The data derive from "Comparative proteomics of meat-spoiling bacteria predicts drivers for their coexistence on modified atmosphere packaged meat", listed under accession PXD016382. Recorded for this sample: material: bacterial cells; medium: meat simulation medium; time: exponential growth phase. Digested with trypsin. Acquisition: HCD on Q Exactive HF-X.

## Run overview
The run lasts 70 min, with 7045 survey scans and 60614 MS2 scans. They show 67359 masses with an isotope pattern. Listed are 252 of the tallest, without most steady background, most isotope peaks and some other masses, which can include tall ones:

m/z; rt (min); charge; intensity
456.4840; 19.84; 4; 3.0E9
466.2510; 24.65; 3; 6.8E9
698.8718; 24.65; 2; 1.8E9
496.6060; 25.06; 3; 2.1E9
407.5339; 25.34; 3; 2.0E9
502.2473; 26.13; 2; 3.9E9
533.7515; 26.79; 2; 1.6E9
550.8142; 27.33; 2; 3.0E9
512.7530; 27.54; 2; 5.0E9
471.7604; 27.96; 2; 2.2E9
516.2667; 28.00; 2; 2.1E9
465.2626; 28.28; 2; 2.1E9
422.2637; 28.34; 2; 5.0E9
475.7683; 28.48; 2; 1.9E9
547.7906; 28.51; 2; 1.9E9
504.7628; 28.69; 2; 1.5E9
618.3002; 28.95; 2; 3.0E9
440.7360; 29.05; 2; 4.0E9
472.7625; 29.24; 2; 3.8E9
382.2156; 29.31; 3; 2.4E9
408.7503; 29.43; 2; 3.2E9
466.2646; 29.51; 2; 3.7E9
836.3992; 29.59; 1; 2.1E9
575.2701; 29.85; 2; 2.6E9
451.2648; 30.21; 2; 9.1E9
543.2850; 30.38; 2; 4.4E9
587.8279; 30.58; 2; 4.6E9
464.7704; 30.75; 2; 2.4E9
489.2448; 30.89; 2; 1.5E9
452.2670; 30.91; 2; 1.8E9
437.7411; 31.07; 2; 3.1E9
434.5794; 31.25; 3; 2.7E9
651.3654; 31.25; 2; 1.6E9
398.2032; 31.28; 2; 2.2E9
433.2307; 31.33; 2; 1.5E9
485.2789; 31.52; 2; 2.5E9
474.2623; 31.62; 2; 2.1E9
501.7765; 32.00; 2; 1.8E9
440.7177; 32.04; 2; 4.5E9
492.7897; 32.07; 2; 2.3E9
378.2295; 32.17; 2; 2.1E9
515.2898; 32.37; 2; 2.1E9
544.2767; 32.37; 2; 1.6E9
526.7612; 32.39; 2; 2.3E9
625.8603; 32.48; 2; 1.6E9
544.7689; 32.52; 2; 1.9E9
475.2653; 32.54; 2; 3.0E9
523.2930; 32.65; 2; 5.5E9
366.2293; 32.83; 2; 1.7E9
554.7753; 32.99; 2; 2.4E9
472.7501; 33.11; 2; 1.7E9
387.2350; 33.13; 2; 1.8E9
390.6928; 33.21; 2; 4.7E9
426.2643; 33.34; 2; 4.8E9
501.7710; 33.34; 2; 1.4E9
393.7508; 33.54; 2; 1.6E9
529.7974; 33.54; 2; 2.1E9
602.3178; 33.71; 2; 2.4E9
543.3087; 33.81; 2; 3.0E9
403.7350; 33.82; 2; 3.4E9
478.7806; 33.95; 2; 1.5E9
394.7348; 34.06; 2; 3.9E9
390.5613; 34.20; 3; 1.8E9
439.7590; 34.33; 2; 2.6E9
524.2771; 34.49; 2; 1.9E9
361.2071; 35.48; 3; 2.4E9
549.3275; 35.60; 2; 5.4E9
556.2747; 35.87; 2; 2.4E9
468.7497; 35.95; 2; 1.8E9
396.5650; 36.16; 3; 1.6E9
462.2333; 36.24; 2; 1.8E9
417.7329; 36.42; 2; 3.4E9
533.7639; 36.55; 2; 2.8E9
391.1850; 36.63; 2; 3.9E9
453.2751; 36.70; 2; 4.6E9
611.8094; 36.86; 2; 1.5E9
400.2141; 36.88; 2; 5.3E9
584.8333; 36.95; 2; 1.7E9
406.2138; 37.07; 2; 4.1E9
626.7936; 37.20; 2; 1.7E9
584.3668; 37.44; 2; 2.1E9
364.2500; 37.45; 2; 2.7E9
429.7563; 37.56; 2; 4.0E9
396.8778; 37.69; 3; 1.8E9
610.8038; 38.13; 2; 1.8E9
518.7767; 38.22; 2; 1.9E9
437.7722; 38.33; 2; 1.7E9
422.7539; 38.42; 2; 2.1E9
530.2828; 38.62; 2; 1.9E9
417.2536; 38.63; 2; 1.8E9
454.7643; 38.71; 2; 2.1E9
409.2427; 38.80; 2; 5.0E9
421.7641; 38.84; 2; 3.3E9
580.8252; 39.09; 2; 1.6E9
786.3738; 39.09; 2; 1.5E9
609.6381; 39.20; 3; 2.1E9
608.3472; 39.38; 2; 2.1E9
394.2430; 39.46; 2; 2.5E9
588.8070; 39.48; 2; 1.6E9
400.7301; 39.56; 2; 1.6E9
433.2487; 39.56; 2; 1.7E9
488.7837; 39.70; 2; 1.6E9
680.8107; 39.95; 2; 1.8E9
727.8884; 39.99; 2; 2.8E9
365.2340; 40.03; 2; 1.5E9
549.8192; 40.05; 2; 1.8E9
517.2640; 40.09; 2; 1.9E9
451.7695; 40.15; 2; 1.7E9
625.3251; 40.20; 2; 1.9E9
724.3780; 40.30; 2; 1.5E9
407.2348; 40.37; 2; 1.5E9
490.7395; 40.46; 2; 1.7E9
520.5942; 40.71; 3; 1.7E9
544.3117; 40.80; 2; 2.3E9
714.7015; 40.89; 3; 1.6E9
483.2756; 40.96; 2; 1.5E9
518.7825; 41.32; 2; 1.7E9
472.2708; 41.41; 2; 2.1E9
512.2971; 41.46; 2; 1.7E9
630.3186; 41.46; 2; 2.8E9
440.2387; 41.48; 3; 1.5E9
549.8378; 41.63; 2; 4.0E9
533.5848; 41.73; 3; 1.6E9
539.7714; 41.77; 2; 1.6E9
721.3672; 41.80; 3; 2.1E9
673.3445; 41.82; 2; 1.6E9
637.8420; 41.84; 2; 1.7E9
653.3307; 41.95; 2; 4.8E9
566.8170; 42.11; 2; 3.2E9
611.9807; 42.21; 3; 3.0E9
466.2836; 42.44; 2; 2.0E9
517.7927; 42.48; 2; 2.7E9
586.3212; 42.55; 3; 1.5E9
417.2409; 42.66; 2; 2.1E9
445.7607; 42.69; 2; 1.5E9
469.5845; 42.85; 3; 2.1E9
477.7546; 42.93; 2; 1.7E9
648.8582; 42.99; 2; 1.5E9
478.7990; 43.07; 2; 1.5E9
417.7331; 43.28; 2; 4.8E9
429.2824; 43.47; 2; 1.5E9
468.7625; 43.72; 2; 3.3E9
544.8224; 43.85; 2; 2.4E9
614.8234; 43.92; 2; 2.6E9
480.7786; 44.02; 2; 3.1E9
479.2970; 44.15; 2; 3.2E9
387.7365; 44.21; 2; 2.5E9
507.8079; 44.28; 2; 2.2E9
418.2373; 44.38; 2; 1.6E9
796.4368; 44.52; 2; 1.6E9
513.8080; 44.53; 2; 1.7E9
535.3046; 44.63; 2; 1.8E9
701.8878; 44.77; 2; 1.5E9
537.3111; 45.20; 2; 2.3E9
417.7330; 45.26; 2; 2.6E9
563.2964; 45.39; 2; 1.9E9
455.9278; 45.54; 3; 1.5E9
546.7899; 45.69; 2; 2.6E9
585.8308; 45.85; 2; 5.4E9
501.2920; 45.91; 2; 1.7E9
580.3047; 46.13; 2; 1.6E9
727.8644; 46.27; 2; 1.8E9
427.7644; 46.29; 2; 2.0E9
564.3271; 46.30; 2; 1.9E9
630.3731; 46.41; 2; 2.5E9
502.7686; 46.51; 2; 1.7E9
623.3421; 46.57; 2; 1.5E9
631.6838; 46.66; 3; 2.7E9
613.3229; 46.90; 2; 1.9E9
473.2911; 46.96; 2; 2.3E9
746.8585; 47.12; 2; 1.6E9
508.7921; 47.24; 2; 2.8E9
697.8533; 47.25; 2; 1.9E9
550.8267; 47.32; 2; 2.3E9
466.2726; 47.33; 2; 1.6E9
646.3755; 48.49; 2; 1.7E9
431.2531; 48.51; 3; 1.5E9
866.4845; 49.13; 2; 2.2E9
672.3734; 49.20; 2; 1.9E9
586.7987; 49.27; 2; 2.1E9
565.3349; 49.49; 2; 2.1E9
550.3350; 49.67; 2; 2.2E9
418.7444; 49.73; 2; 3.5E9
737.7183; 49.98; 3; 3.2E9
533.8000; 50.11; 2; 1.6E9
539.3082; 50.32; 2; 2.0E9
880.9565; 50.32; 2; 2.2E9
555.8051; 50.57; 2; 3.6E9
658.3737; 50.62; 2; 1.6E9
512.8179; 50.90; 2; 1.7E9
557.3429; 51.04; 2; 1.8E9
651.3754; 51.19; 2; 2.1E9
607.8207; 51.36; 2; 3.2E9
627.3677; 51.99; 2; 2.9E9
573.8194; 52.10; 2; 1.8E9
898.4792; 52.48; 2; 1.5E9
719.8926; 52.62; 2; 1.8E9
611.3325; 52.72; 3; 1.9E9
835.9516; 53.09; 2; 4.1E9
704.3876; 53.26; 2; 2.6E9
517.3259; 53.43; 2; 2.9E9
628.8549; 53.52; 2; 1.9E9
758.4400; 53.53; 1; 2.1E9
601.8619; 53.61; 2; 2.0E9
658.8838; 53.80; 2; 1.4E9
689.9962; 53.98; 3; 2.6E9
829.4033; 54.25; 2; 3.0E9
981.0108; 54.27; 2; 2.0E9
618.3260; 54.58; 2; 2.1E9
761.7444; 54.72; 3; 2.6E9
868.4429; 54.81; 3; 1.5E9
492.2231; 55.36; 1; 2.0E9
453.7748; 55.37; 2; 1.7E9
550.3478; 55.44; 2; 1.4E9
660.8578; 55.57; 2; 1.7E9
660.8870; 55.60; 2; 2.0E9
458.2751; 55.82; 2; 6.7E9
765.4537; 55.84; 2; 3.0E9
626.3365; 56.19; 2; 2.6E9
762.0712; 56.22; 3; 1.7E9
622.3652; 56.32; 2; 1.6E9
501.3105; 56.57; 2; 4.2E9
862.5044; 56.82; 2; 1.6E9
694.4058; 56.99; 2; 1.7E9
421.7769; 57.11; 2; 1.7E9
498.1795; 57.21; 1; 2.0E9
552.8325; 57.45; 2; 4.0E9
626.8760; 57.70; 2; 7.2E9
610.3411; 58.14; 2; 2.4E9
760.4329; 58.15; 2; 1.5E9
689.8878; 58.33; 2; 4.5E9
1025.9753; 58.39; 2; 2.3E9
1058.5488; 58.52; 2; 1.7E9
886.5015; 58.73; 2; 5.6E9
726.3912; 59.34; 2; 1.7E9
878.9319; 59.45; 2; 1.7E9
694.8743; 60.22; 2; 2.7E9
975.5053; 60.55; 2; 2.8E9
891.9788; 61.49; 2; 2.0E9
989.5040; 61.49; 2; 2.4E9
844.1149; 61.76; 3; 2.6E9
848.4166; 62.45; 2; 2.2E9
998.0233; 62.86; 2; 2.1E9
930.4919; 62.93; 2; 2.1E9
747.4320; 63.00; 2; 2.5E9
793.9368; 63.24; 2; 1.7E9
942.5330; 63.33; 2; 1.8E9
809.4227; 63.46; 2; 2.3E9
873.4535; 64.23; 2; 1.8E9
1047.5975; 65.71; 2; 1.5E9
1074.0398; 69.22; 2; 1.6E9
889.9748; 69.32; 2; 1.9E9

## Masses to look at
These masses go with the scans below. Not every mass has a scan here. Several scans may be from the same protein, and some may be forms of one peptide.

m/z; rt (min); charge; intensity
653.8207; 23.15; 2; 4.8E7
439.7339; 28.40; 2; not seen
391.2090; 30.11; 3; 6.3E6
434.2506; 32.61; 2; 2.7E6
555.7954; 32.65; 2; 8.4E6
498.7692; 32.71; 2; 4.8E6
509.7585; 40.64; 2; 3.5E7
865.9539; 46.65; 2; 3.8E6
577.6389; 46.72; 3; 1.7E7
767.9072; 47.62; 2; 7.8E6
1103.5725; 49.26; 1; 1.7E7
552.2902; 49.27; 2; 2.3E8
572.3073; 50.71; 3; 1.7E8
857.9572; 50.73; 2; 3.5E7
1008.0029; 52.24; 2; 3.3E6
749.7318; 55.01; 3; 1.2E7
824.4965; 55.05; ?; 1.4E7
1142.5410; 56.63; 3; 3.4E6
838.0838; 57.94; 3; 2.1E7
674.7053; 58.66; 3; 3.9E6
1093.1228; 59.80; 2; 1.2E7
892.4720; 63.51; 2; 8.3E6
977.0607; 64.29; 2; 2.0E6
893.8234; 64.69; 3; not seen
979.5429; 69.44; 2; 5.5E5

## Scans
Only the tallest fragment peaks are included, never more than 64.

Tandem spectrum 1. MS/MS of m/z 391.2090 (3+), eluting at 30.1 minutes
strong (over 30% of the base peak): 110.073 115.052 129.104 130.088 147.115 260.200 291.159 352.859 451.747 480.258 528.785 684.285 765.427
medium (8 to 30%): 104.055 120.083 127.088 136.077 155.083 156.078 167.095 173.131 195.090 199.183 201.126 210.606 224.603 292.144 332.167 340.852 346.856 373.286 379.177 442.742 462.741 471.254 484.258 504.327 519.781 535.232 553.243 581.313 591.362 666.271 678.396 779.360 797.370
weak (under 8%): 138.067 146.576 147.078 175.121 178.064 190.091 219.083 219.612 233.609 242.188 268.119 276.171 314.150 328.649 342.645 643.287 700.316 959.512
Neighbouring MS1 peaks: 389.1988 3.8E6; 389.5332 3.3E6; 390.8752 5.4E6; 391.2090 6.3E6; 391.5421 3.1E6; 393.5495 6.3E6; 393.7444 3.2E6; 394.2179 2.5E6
Ions assigned:
- 147.115: y1
- 115.052: b2
- 129.104: y1-H2O
- 110.073: imm. H
- 260.200: y2
- 130.088: y1-NH3
- 352.859: y10 3+
- 528.785: y10 2+
- 765.427: y7
- 480.258: y9 2+
- 451.747: y8 2+
- 292.144: internal-PGH
- 373.286: y3
- 195.090: internal-GH
- 104.055: imm. M
- 591.362: y5
- 678.396: y6
- 504.327: y4
- 127.088: internal-GP-CO
- 471.254: y9-H2O 2+
- 155.083: internal-GP
- 553.243: internal-PGHSSS
- 442.742: y8-H2O 2+
- 167.095: internal-GH-CO
- 379.177: internal-PGHS
- 519.781: y10-H2O 2+
- 332.167: internal-SMI
- 242.188: y2-H2O
- 219.083: internal-SM
- 959.512: y9
Hits:
1. GGPGHSSSMIIK with an M+1 precursor (confidence 0.99)
Protein: Ferredoxin--NADP reductase (KIJ12_06695, A0A9Q3SYS0)

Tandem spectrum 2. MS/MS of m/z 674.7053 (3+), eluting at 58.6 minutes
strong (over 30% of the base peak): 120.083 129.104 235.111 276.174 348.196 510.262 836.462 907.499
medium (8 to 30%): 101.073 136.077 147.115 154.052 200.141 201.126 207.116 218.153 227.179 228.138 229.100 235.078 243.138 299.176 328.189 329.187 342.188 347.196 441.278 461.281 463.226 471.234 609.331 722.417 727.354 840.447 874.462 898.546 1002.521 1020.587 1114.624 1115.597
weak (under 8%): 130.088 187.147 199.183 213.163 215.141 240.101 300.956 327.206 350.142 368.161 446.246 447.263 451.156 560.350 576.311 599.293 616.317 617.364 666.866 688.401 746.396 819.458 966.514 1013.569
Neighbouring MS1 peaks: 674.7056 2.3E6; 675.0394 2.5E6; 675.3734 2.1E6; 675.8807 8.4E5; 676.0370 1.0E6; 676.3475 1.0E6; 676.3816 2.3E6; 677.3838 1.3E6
Ions assigned:
- 129.104: y1-H2O
- 907.499: y8
- 510.262: y4
- 120.083: imm. F
- 276.174: b2
- 836.462: y7
- 609.331: y5
- 218.153: y2
- 1020.587: y9
- 136.077: imm. Y
- 1002.521: b8
- 201.126: y2-NH3
- 101.073: imm. Q
- 727.354: internal-PMIEQQ
- 1115.597: b9
- 722.417: y6
- 471.234: internal-PMIE
- 874.462: b7
- 463.226: internal-VYEA
- 147.115: y1
- 342.188: internal-PMI
- 347.196: y3
- 299.176: internal-LAN
- 200.141: y2-H2O
- 329.187: y3-H2O
- 599.293: internal-PMIEQ
- 746.396: b6
- 327.206: internal-NLV
- 130.088: y1-NH3
Hits:
1. FKPMIEQQLANLVYEAK (confidence 0.99)
Protein: Argininosuccinate synthase (argG, A0A9Q3XSK1)

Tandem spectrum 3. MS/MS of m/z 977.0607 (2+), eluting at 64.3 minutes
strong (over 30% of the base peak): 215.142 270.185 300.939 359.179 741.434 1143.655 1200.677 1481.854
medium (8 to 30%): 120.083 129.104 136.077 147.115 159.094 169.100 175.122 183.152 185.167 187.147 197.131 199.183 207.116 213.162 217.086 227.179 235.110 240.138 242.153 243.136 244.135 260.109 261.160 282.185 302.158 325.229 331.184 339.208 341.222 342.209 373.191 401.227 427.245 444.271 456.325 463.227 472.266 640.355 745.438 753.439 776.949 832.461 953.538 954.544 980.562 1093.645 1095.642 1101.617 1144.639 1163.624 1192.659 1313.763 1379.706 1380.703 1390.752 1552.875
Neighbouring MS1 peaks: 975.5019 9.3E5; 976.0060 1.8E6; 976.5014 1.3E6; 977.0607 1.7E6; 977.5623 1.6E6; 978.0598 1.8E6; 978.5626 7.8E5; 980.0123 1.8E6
Ions assigned:
- 1481.854: y14
- 1200.677: y11
- 741.434: y14 2+
- 215.142: internal-TL
- 1143.655: y10
- 270.185: b3
- 444.271: a5
- 260.109: internal-GMA
- 169.100: internal-AP
- 339.208: internal-PAIG
- 243.136: internal-LE
- 472.266: b5
- 185.167: a2
- 213.162: b2
- 1313.763: y12
- 187.147: internal-TL-CO
- 199.183: internal-IL-CO
- 147.115: y1
- 401.227: b4
- 159.094: imm. W
- 1552.875: y15
- 282.185: internal-PAI
- 640.355: b7
- 832.461: y7
- 776.949: y15 2+
- 302.158: internal-IGM
- 227.179: internal-IL
- 240.138: internal-APA
- 129.104: y1-H2O
- 197.131: internal-TL-H2O
- 753.439: b8
- 745.438: y6
- 242.153: internal-AIG
Hits:
1. VIGMAPAIGPTLSGWILEK (confidence 0.99)
Protein: Drug resistance transporter, EmrB/QacA family (C122C_0278, A0A9Q3SYG0)

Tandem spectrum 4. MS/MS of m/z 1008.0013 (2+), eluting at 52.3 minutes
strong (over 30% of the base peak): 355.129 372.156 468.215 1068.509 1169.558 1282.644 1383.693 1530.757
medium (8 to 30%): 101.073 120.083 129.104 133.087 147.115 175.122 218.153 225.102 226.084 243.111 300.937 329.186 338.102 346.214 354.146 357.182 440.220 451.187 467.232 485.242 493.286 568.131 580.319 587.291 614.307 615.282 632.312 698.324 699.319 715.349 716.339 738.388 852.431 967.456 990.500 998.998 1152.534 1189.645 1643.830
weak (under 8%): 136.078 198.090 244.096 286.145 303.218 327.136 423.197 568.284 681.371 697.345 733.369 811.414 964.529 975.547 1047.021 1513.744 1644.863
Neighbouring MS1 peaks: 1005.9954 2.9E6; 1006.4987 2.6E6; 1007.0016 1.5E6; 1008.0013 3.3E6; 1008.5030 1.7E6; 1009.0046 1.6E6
Ions assigned:
- 1169.558: y11
- 1383.693: y13
- 372.156: b3
- 468.215: b4-NH3
- 355.129: b3-NH3
- 1282.644: y12
- 1530.757: y14
- 1068.509: y10
- 998.998: p-H2O 2+
- 485.242: b4
- 243.111: b2
- 852.431: y8
- 226.084: b2-NH3
- 967.456: y9
- 467.232: b4-H2O
- 357.182: internal-NEL
- 580.319: y5
- 738.388: y7
- 354.146: b3-H2O
- 716.339: b6-NH3
- 120.083: imm. F
- 147.115: y1
- 218.153: y2
- 632.312: b5
- 493.286: y4
- 225.102: b2-H2O
- 129.104: y1-H2O
- 715.349: b6-H2O
- 329.186: y3-NH3
- 615.282: b5-NH3
- 1152.534: y11-NH3
- 101.073: a1
- 346.214: y3
- 614.307: b5-H2O
- 1513.744: y14-NH3
- 681.371: y6
- 244.096: internal-NE
Hits:
1. QNELFTITTDNGTSFQAK (confidence 0.99)
Protein: Ferredoxin--NADP reductase (KIJ12_06695, A0A9Q3SYS0)

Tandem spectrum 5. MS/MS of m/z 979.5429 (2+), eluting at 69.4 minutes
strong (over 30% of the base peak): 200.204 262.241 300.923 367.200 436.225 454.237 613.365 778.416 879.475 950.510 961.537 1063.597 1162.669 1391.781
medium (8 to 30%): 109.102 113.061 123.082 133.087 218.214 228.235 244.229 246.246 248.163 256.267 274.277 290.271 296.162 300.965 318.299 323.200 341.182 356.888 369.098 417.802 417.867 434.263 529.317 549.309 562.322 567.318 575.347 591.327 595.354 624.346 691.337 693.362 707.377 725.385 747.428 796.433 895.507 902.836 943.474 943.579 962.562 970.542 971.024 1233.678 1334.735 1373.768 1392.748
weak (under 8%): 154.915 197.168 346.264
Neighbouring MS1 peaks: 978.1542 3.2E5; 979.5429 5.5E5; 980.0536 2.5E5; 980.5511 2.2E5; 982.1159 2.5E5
Ions assigned:
- 436.225: b5-H2O
- 1063.597: y10
- 1391.781: y14
- 879.475: y8
- 778.416: b9-H2O
- 950.510: y9
- 1162.669: y11
- 367.200: b4
- 454.237: b5
- 549.309: b6-H2O
- 296.162: b3
- 434.263: y4
- 1233.678: y12
- 895.507: b10
- 693.362: y6
- 707.377: b8-H2O
- 562.322: y5
- 248.163: y2
- 624.346: b7
- 567.318: b6
- 725.385: b8
- 971.024: p-NH3 2+
- 1334.735: y13
- 796.433: b9
- 970.542: p-H2O 2+
- 1373.768: y14-H2O
Hits:
1. (-17.03)-QIAASLGTAVLASVMQSVTK (confidence 0.90)
Protein: Drug resistance transporter, EmrB/QacA family (C122C_0278, A0A9Q3SYG0)

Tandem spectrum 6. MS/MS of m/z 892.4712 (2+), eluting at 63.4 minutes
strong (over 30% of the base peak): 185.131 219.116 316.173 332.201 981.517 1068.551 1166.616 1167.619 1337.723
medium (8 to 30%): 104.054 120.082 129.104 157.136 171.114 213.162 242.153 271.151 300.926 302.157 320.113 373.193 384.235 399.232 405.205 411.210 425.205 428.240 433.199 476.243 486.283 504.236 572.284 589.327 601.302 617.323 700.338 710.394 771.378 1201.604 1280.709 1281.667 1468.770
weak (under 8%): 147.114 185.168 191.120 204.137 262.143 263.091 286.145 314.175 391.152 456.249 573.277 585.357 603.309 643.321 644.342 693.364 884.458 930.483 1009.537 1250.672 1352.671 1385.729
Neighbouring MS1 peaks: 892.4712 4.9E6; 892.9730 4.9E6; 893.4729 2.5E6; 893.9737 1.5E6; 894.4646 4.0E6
Ions assigned:
- 1167.619: y11
- 1068.551: y10
- 981.517: y9
- 185.131: b2
- 316.173: b3
- 1337.723: y13
- 219.116: internal-AF
- 504.236: b5
- 157.136: a2
- 700.338: y6
- 104.054: imm. M
- 572.284: y4
- 771.378: y7
- 617.323: b6
- 320.113: internal-MMG
- 589.327: a6
- 1280.709: y12
- 1468.770: y14
- 302.157: internal-MGI
- 476.243: a5
- 129.104: y1-H2O
- 425.205: y3
- 120.082: imm. F
- 171.114: internal-GI
- 242.153: internal-IAG
- 213.162: internal-IV
- 433.199: internal-LMMG
- 643.321: y5
- 191.120: internal-AF-CO
- 185.168: internal-IV-CO
- 263.091: internal-MM
- 147.114: y1
- 262.143: y2
- 884.458: y8
Hits:
1. ALMMGIVSPIAGAFYDK (confidence 0.99)
Protein: Drug resistance transporter, EmrB/QacA family (C122C_0278, A0A9Q3SYG0)

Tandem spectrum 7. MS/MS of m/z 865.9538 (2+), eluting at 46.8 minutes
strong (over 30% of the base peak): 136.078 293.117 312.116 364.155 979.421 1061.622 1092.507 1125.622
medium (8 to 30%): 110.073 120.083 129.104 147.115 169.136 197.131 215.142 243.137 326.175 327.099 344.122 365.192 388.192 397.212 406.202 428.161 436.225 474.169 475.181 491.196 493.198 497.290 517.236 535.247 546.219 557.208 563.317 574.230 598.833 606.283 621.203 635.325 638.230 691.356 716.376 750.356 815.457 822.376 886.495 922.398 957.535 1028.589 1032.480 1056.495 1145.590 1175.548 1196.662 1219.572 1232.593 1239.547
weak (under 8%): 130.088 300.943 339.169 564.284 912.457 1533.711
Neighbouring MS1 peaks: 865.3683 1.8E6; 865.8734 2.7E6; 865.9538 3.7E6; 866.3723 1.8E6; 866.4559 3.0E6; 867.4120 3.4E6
Ions assigned:
- 1125.622: y11
- 136.078: imm. Y
- 364.155: internal-YEA
- 1061.622: y11-CH4SO
- 563.317: y11 2+
- 215.142: a2
- 243.137: b2
- 535.247: b4
- 147.115: y1
- 388.192: b3-H2O
- 1196.662: y12
- 517.236: b4-H2O
- 598.833: y12 2+
- 406.202: b3
- 957.535: y9
- 886.495: y8
- 716.376: y6
- 606.283: b5
- 129.104: y1-H2O
- 110.073: imm. H
- 815.457: y7
- 130.088: y1-NH3
Hits:
1. EIYEAPAAAVLM(+15.99)TAHK (confidence 0.99)
Protein: Argininosuccinate synthase (argG, A0A9Q3XSK1)

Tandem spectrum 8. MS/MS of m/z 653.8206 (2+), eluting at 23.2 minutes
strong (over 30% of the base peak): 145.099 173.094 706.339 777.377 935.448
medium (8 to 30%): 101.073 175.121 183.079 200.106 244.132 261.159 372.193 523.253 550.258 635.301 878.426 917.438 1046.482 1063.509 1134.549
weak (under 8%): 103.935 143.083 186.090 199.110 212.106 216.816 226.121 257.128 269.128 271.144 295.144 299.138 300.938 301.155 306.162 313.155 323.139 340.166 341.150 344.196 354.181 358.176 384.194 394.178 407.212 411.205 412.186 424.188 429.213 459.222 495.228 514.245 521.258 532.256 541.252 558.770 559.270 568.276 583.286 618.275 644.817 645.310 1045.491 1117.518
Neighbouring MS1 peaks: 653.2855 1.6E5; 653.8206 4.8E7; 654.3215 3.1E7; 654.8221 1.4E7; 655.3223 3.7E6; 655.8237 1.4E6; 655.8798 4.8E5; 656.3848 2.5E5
Ions assigned:
- 935.448: y9
- 173.094: b2
- 777.377: y7
- 706.339: y6
- 145.099: a2
- 878.426: y8
- 200.106: internal-AQ
- 244.132: b3
- 635.301: y5
- 1063.509: y10
- 523.253: y10-H2O 2+
- 1134.549: y11
- 101.073: imm. Q
- 917.438: y9-H2O
- 1046.482: y10-NH3
- 175.121: y1
- 372.193: b4
- 521.258: y4
- 559.270: y11-NH3 2+
- 407.212: y3
- 558.770: y11-H2O 2+
- 226.121: b3-H2O
- 644.817: p-H2O 2+
- 532.256: y10 2+
- 306.162: y2
- 459.222: y9-H2O 2+
- 429.213: b5
- 412.186: b5-NH3
- 143.083: internal-AA
- 358.176: internal-AQGT
- 257.128: internal-AQG
- 301.155: internal-GTAA
- 271.144: internal-AAQ
- 1045.491: y10-H2O
- 354.181: b4-H2O
- 1117.518: y11-NH3
- 411.205: b5-H2O
- 618.275: y5-NH3
- 583.286: b7-H2O
- 186.090: internal-QG
- 344.196: a4
- 645.310: p-NH3 2+
Hits:
1. TAAQGTAANNTMR (confidence 0.99)
Protein: Drug resistance transporter, EmrB/QacA family (C122C_0278, A0A9Q3SYG0)

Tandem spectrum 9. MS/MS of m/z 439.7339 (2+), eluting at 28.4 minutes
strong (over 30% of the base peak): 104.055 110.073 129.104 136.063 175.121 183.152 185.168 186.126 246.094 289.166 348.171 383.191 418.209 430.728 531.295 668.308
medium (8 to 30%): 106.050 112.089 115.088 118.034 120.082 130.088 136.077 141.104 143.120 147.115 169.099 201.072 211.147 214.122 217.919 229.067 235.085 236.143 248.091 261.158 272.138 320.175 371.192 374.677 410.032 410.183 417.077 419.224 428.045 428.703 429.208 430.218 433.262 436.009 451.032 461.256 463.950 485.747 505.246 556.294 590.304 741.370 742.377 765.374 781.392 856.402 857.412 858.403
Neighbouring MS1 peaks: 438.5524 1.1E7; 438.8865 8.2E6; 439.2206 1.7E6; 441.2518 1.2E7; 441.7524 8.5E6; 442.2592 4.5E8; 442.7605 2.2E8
Ions assigned:
- 348.171: b3
- 383.191: y6 2+
- 418.209: y3
- 289.166: y2
- 175.121: y1
- 110.073: imm. H
- 430.728: p-H2O 2+
- 531.295: y4
- 765.374: y6
- 433.262: a4
- 320.175: a3
- 590.304: b5
- 461.256: b4
- 272.138: y2-NH3
- 112.089: imm. R-NH3
- 374.677: y6-NH3 2+
Hits:
1. ID(-18.01)HIENR (confidence 0.90)
Protein: Argininosuccinate synthase (argG, A0A9Q3XSK1)

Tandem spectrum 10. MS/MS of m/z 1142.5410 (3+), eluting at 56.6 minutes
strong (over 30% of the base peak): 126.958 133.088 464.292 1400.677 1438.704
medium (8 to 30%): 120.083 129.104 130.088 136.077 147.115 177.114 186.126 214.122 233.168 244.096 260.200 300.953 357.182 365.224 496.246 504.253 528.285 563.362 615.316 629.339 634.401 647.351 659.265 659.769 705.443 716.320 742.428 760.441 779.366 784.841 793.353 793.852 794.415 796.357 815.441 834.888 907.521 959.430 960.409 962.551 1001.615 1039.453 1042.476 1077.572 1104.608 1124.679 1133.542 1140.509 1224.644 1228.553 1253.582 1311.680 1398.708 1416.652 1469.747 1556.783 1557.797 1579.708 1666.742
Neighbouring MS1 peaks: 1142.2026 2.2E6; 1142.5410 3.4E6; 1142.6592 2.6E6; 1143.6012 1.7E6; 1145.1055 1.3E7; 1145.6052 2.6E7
Ions assigned:
- 464.292: y4
- 659.769: b11 2+
- 136.077: imm. Y
- 1398.708: y13
- 1311.680: y12
- 793.852: b14-NH3 2+
- 1077.572: y10
- 147.115: y1
- 793.353: b14-H2O 2+
- 563.362: y5
- 260.200: y2
- 1224.644: y11
- 634.401: y6
- 120.083: imm. F
- 705.443: y7
- 1557.797: y15 M+1
- 1469.747: y14
- 129.104: y1-H2O
- 959.430: b8
- 130.088: y1-NH3
- 716.320: b12 2+
- 962.551: y9
- 1556.783: y15
Hits:
1. QSEHNSLYDEDLATYTSASSFDQEAAVGFIK with an M+2 precursor (confidence 0.99)
Protein: Argininosuccinate synthase (argG, A0A9Q3XSK1)

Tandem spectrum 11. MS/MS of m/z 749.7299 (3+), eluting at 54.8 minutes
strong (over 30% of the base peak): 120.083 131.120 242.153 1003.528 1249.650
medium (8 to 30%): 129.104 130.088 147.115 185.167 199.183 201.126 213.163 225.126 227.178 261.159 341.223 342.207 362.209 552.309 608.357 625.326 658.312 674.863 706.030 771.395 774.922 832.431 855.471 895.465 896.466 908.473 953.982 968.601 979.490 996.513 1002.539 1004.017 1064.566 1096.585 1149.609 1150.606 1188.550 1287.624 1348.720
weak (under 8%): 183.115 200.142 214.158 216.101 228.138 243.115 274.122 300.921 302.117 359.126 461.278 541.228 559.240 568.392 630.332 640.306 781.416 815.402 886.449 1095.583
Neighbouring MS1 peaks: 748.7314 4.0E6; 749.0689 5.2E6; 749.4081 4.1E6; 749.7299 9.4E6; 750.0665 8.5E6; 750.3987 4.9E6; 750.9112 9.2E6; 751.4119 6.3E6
Ions assigned:
- 242.153: b2
- 120.083: imm. F
- 1249.650: y11
- 147.115: y1
- 225.126: b2-NH3
- 129.104: y1-H2O
- 185.167: internal-LV-CO
- 896.466: y17 2+
- 213.163: internal-LV
- 362.209: y3
- 953.982: y18 2+
- 1348.720: y12
- 832.431: y15 2+
- 908.473: y7
- 1064.566: y9
- 261.159: y2
- 130.088: y1-NH3
- 341.223: b3
- 774.922: y14 2+
- 201.126: internal-SL
- 674.863: y12 2+
- 625.326: y11 2+
- 461.278: y4
- 359.126: internal-DGAD
- 214.158: a2
- 200.142: internal-QV-CO
- 183.115: internal-SL-H2O
- 216.101: internal-TN
- 228.138: internal-QV
Hits:
1. IQVDGADSLVGQGVHYFVTNK (confidence 0.99)
Protein: Ferredoxin--NADP reductase (KIJ12_06695, A0A9Q3SYS0)

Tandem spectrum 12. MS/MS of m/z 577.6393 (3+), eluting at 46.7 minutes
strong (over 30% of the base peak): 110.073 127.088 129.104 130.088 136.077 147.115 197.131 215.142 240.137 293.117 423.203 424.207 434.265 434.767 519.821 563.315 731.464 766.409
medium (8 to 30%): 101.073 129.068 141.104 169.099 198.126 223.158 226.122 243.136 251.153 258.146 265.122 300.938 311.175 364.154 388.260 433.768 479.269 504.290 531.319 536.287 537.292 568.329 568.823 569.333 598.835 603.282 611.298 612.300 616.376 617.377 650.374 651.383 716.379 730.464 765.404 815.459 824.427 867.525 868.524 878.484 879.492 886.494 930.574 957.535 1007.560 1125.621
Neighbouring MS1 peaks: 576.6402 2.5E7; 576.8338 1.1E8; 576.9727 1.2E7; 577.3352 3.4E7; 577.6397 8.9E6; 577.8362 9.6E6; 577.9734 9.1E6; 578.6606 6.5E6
The same neutral mass as scan 7, in a different charge state and at about the same time. The peaks in common include scan 7's y1, y6, y7, y8, y9, y11, y11 2+ and y12 2+.
Ions assigned:
- 136.077: imm. Y
- 215.142: a2
- 147.115: y1
- 110.073: imm. H
- 129.104: y1-H2O
- 563.315: y11 2+
- 240.137: internal-APA
- 130.088: y1-NH3
- 716.379: y6
- 598.835: y12 2+
- 311.175: internal-APAA
- 815.459: y7
- 886.494: y8
- 957.535: y9
- 364.154: internal-YEA
- 243.136: b2
- 479.269: y9 2+
- 1125.621: y11
- 531.319: y11-CH4SO 2+
Hits:
1. EIYEAPAAAVLM(+15.99)TAHK (confidence 0.99)
Protein: Argininosuccinate synthase (argG, A0A9Q3XSK1)

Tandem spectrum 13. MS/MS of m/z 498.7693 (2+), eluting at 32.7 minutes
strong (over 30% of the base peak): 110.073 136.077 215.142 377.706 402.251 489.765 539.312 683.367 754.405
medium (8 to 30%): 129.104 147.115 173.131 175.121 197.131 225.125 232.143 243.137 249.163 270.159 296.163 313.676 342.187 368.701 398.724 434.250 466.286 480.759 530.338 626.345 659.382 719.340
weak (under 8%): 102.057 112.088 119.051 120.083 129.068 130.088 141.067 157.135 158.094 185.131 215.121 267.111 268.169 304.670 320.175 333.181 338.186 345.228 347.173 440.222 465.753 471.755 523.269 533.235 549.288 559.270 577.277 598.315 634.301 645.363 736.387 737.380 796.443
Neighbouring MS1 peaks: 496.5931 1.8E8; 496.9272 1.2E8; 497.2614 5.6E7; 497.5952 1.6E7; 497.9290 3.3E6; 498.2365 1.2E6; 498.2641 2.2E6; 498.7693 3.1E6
Ions assigned:
- 215.142: a2
- 754.405: y8
- 489.765: p-H2O 2+
- 377.706: y8 2+
- 402.251: y4
- 683.367: y7
- 110.073: imm. H
- 539.312: y5
- 243.137: b2
- 342.187: y7 2+
- 270.159: y5 2+
- 232.143: y2
- 434.250: y9 2+
- 175.121: y1
- 626.345: y6
- 313.676: y6 2+
- 296.163: b3-H2O
- 225.125: b2-H2O
- 368.701: y8-H2O 2+
- 102.057: a1
- 345.228: y3
- 577.277: b6-H2O
- 129.068: internal-AG
- 737.380: y8-NH3
- 634.301: b7-H2O
- 158.094: y1-NH3
- 333.181: y7-H2O 2+
- 185.131: internal-LA
- 736.387: y8-H2O
- 304.670: y6-H2O 2+
- 112.088: imm. R-NH3
- 157.135: internal-LA-CO
- 440.222: b5-H2O
Hits:
1. ELAGSHGIGR (confidence 0.99)
Protein: Argininosuccinate synthase (argG, A0A9Q3XSK1)

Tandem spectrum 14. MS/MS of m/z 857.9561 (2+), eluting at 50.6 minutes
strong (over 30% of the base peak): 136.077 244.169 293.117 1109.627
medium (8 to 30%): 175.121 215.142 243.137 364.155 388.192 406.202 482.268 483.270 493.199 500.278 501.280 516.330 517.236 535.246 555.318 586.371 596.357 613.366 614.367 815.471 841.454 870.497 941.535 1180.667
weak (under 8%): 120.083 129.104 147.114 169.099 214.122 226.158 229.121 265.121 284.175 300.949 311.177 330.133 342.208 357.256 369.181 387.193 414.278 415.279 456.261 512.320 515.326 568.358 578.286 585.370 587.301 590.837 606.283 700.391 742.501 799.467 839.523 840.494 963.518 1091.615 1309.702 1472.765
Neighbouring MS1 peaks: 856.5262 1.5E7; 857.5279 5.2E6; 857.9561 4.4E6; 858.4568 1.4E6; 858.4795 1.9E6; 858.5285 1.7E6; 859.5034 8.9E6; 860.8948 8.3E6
Against scan 7, the neutral mass is about 16.00 Da lighter. Shared peaks include that scan's b2, b3, b4, b5 and y1. Moved by the same mass, divided by the ion's charge: scan 7's y6 to 700.391, y8 to 870.497, y9 to 941.535, y11 to 1109.627, y11 2+ to 555.318.
Ions assigned:
- 1109.627: y11
- 293.117: internal-YE
- 136.077: imm. Y
- 364.155: internal-YEA
- 215.142: a2
- 243.137: b2
- 1180.667: y12
- 555.318: y11 2+
- 388.192: b3-H2O
- 535.246: b4
- 406.202: b3
- 870.497: y8
- 517.236: b4-H2O
- 941.535: y9
- 1309.702: y13
- 456.261: y4
- 590.837: y12 2+
- 606.283: b5
- 587.301: y5
- 700.391: y6
- 1472.765: y14
- 369.181: internal-EAPA
- 147.114: y1
- 214.122: internal-AAA
- 578.286: a5
- 129.104: y1-H2O
- 284.175: y2
- 1091.615: y11-H2O
- 311.177: internal-APAA
- 265.121: internal-YE-CO
- 169.099: internal-AP
Hits:
1. EIYEAPAAAVLMTAHK (confidence 0.99)
Protein: Argininosuccinate synthase (argG, A0A9Q3XSK1)

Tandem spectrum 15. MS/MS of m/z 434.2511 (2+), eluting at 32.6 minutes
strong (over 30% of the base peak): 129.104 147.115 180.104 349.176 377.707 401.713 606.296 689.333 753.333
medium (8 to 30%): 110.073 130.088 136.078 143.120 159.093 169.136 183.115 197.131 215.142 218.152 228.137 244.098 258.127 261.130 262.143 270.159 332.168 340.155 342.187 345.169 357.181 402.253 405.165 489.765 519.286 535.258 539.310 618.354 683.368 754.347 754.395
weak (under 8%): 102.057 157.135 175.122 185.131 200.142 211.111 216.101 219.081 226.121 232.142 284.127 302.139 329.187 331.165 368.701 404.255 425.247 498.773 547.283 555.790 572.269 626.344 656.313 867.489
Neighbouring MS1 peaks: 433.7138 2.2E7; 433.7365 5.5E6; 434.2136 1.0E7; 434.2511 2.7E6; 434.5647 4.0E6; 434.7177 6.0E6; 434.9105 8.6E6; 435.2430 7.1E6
Against scan 13, this peptide measures about 129.04 Da lighter. Shared peaks include scan 13's y4, y5, y5 2+, y6, y7, y7 2+, y8 and y8 2+.
Ions assigned:
- 377.707: y8 2+
- 683.368: y7
- 754.395: y8
- 342.187: y7 2+
- 402.253: y4
- 270.159: y5 2+
- 110.073: imm. H
- 539.310: y5
- 228.137: internal-GIG
- 867.489: p
- 157.135: a2
- 425.247: p-H2O 2+
- 175.122: y1
- 329.187: b4
- 216.101: internal-AGS
- 626.344: y6
- 232.142: y2
- 185.131: b2
- 368.701: y8-H2O 2+
Hits:
1. LAGSHGIGR (confidence 0.99)
Protein: Argininosuccinate synthase (argG, A0A9Q3XSK1)

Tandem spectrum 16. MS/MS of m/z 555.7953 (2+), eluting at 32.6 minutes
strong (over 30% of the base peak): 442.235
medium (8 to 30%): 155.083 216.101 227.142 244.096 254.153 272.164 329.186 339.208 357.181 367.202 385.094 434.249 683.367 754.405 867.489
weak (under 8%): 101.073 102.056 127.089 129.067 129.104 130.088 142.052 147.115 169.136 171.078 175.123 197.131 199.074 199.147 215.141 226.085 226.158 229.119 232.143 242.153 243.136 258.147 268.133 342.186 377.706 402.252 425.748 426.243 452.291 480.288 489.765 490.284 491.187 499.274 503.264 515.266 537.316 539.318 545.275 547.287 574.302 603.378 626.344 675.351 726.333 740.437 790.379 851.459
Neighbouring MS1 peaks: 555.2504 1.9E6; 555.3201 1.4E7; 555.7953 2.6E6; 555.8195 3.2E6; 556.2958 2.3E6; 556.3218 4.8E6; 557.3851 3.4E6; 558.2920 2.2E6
Relative to scan 13, this peptide measures about 114.05 Da heavier. The peaks in common include scan 13's y2, y4, y6, y7, y7 2+, y8, y8 2+ and y9 2+. Shifted by that mass: that scan's b2 to 357.181 (b3 here).
Ions assigned:
- 754.405: y8
- 329.186: a3
- 244.096: b2
- 683.367: y7
- 357.181: b3
- 867.489: y9
- 216.101: a2
- 434.249: y9 2+
- 232.143: y2
- 402.252: y4
- 226.085: b2-H2O
- 377.706: y8 2+
- 626.344: y6
- 175.123: y1
- 489.765: y10-H2O 2+
- 342.186: y7 2+
- 102.056: imm. E
- 242.153: internal-LAG
Hits:
1. NELAGSHGIGR (confidence 0.99)
Protein: Argininosuccinate synthase (argG, A0A9Q3XSK1)

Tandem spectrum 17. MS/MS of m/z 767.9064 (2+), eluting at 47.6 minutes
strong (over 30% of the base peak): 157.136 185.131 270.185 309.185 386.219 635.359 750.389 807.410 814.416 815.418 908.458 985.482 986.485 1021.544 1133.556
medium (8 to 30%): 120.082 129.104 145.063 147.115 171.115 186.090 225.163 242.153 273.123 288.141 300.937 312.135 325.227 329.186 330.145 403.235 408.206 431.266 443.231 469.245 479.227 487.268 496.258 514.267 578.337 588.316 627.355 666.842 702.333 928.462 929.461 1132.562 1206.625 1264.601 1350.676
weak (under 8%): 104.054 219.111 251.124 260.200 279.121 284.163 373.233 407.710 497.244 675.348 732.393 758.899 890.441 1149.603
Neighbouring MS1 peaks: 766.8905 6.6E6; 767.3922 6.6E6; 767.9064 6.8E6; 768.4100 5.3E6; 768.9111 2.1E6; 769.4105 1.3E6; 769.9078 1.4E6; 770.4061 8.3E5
Ions assigned:
- 908.458: y9
- 807.410: y8
- 157.136: a2
- 1021.544: y10
- 635.359: y6
- 185.131: b2
- 750.389: y7
- 1350.676: y14
- 1206.625: y12
- 120.082: imm. F
- 514.267: b6
- 273.123: internal-SGQ
- 242.153: b3
- 171.115: internal-IG
- 431.266: y4
- 147.115: y1
- 330.145: internal-GSGQ
- 186.090: internal-GQ
- 329.186: b4
- 129.104: y1-H2O
- 145.063: internal-GS
- 496.258: b6-H2O
- 578.337: y5
- 627.355: b7
- 666.842: y14-H2O 2+
- 497.244: b6-NH3
- 758.899: p-H2O 2+
- 260.200: y2
- 1149.603: y11
- 732.393: y15 2+
- 890.441: y9-H2O
Hits:
1. AIGSGQLTGN(+0.98)GFGNLK (confidence 0.99)
Protein: Cell division protein FtsW (C122C_1536, A0A9Q3XTG1)

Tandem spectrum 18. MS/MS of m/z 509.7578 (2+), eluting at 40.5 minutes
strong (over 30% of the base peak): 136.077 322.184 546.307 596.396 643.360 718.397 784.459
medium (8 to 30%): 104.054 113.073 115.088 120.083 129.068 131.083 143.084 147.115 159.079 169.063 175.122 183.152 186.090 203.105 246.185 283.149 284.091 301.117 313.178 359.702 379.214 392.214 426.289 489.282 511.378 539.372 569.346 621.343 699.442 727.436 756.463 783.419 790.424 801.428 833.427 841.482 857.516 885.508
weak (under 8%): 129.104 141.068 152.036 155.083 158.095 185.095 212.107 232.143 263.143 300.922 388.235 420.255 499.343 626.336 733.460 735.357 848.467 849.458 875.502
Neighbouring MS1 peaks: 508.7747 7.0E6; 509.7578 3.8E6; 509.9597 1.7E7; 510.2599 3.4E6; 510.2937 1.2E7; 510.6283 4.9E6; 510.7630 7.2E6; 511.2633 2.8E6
Ions assigned:
- 718.397: y6
- 186.090: b2
- 833.427: y7
- 169.063: b2-NH3
- 120.083: imm. F
- 359.702: y6 2+
- 379.214: y3
- 175.122: y1
- 284.091: b3-NH3
- 301.117: b3
- 621.343: y5
- 158.095: a2
- 232.143: y2
Hits:
1. GQDPIEFGR (confidence 0.99)
Protein: Drug resistance transporter, EmrB/QacA family (C122C_0278, A0A9Q3SYG0)
Further peaks fit a co-eluting peptide: RVIGIGMGTPGTVNR/3 at m/z 509.96, with y3 388.235, b4 426.289, y4 489.282, b5 539.372, y5 546.307, b6 596.396, y6 643.360, b7 727.436, b8 784.459, y8 801.428, b9 885.508

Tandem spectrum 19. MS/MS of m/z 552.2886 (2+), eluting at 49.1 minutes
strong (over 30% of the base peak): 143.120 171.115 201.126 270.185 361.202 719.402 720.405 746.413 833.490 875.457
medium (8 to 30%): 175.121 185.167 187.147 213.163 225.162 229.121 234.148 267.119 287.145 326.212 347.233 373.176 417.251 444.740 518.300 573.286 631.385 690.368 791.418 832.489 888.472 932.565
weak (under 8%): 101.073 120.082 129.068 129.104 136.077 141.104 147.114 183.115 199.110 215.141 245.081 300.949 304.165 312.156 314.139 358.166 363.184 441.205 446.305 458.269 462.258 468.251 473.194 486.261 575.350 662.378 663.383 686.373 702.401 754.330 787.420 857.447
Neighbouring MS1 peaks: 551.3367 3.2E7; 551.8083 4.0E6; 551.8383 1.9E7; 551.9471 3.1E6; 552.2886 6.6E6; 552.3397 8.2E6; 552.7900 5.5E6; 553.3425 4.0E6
Ions assigned:
- 201.126: a2
- 875.457: y7
- 746.413: y6
- 229.121: b2
- 518.300: y4
- 631.385: y5
- 175.121: y1
- 417.251: y3
- 857.447: y7-H2O
- 358.166: b3
- 304.165: y2
- 486.261: y8-NH3 2+
- 473.194: b4
Hits:
1. DLEDLTLER (confidence 0.99)
Protein: Argininosuccinate synthase (argG, A0A9Q3XSK1)
Further peaks fit a co-eluting peptide: TIPTDLVGMR/2 at m/z 551.81, with b2 215.141, y3 363.184, y4 462.258, y6 690.368, y7 791.418, y8 888.472

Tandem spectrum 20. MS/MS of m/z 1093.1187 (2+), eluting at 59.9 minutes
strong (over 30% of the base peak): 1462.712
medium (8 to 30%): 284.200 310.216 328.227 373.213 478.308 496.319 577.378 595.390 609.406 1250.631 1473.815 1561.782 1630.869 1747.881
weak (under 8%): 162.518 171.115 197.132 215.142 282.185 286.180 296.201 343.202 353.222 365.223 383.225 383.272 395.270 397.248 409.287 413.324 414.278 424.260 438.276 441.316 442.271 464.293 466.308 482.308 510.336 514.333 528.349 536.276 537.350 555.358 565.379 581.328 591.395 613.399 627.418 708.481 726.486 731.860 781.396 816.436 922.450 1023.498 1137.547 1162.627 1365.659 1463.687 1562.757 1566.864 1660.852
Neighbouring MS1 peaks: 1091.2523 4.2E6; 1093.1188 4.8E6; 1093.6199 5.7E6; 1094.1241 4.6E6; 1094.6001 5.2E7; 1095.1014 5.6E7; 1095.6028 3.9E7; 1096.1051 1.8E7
Ions assigned:
- 1473.815: y14
- 373.213: y3
- 284.200: b3
- 1162.627: y11
- 536.276: y4
- 171.115: b2
- 383.272: b4
Hits:
1. AVLVESLPTLGGQVTALYPEK (confidence 0.90)
Protein: Ferredoxin--NADP reductase (KIJ12_06695, A0A9Q3SYS0)

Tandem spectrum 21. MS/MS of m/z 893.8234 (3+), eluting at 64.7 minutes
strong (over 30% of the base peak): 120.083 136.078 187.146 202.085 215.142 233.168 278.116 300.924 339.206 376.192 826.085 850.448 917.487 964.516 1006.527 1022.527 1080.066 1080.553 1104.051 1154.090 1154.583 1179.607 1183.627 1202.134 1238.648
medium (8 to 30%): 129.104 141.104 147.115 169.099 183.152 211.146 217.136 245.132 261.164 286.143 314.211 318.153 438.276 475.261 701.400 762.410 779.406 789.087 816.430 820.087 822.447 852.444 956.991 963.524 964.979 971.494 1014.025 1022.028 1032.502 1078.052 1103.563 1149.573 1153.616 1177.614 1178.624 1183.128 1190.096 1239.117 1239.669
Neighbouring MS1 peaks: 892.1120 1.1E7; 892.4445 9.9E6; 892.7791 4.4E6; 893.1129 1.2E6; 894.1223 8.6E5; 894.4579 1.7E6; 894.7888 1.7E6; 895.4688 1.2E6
Ions assigned: no assignments
Hits: none found

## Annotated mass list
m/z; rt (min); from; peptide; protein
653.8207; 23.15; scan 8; TAAQGTAANNTMR; Drug resistance transporter, EmrB/QacA family (A0A9Q3SYG0)
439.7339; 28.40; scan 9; ID(-18.01)HIENR; argG
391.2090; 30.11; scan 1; GGPGHSSSMIIK with an M+1 precursor; Ferredoxin--NADP reductase (A0A9Q3SYS0)
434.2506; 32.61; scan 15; LAGSHGIGR; argG
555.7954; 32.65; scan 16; NELAGSHGIGR; argG
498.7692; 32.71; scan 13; ELAGSHGIGR; argG
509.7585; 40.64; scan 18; GQDPIEFGR; Drug resistance transporter, EmrB/QacA family (A0A9Q3SYG0)
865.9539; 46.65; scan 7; EIYEAPAAAVLM(+15.99)TAHK; argG
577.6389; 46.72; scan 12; EIYEAPAAAVLM(+15.99)TAHK; argG
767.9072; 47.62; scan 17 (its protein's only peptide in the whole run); AIGSGQLTGN(+0.98)GFGNLK; Cell division protein FtsW (A0A9Q3XTG1) (rests on one peptide)
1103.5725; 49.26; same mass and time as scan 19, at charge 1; DLEDLTLER; argG
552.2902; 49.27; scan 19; DLEDLTLER; argG
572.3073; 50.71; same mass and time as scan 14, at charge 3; EIYEAPAAAVLMTAHK; argG
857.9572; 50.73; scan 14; EIYEAPAAAVLMTAHK; argG
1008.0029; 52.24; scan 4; QNELFTITTDNGTSFQAK; Ferredoxin--NADP reductase (A0A9Q3SYS0)
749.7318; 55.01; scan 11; IQVDGADSLVGQGVHYFVTNK; Ferredoxin--NADP reductase (A0A9Q3SYS0)
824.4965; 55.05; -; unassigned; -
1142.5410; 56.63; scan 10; QSEHNSLYDEDLATYTSASSFDQEAAVGFIK with an M+2 precursor; argG
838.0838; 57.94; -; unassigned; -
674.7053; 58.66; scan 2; FKPMIEQQLANLVYEAK; argG
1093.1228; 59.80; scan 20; AVLVESLPTLGGQVTALYPEK; Ferredoxin--NADP reductase (A0A9Q3SYS0)
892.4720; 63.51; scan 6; ALMMGIVSPIAGAFYDK; Drug resistance transporter, EmrB/QacA family (A0A9Q3SYG0)
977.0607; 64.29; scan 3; VIGMAPAIGPTLSGWILEK; Drug resistance transporter, EmrB/QacA family (A0A9Q3SYG0)
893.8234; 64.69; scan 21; unassigned; -
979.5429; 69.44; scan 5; (-17.03)-QIAASLGTAVLASVMQSVTK; Drug resistance transporter, EmrB/QacA family (A0A9Q3SYG0)

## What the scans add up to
- Scans 1, 4, 11 and 20: 4 peptides of Ferredoxin--NADP reductase (KIJ12_06695, A0A9Q3SYS0). These scans cover residues 30-50, 93-110, 126-146 and 320-331 of its 336 residues.
- Scans 2, 7, 9, 10, 12, 13, 14, 15, 16 and 19: 8 peptides of Argininosuccinate synthase (argG, A0A9Q3XSK1). These scans cover residues 244-261, 269-293, 298-314 and 353-383 of its 408 residues.
- Scans 3, 5, 6, 8 and 18: 5 peptides of Drug resistance transporter, EmrB/QacA family (C122C_0278, A0A9Q3SYG0). These scans cover residues 151-169, 327-343, 406-438 and 448-456 of its 500 residues.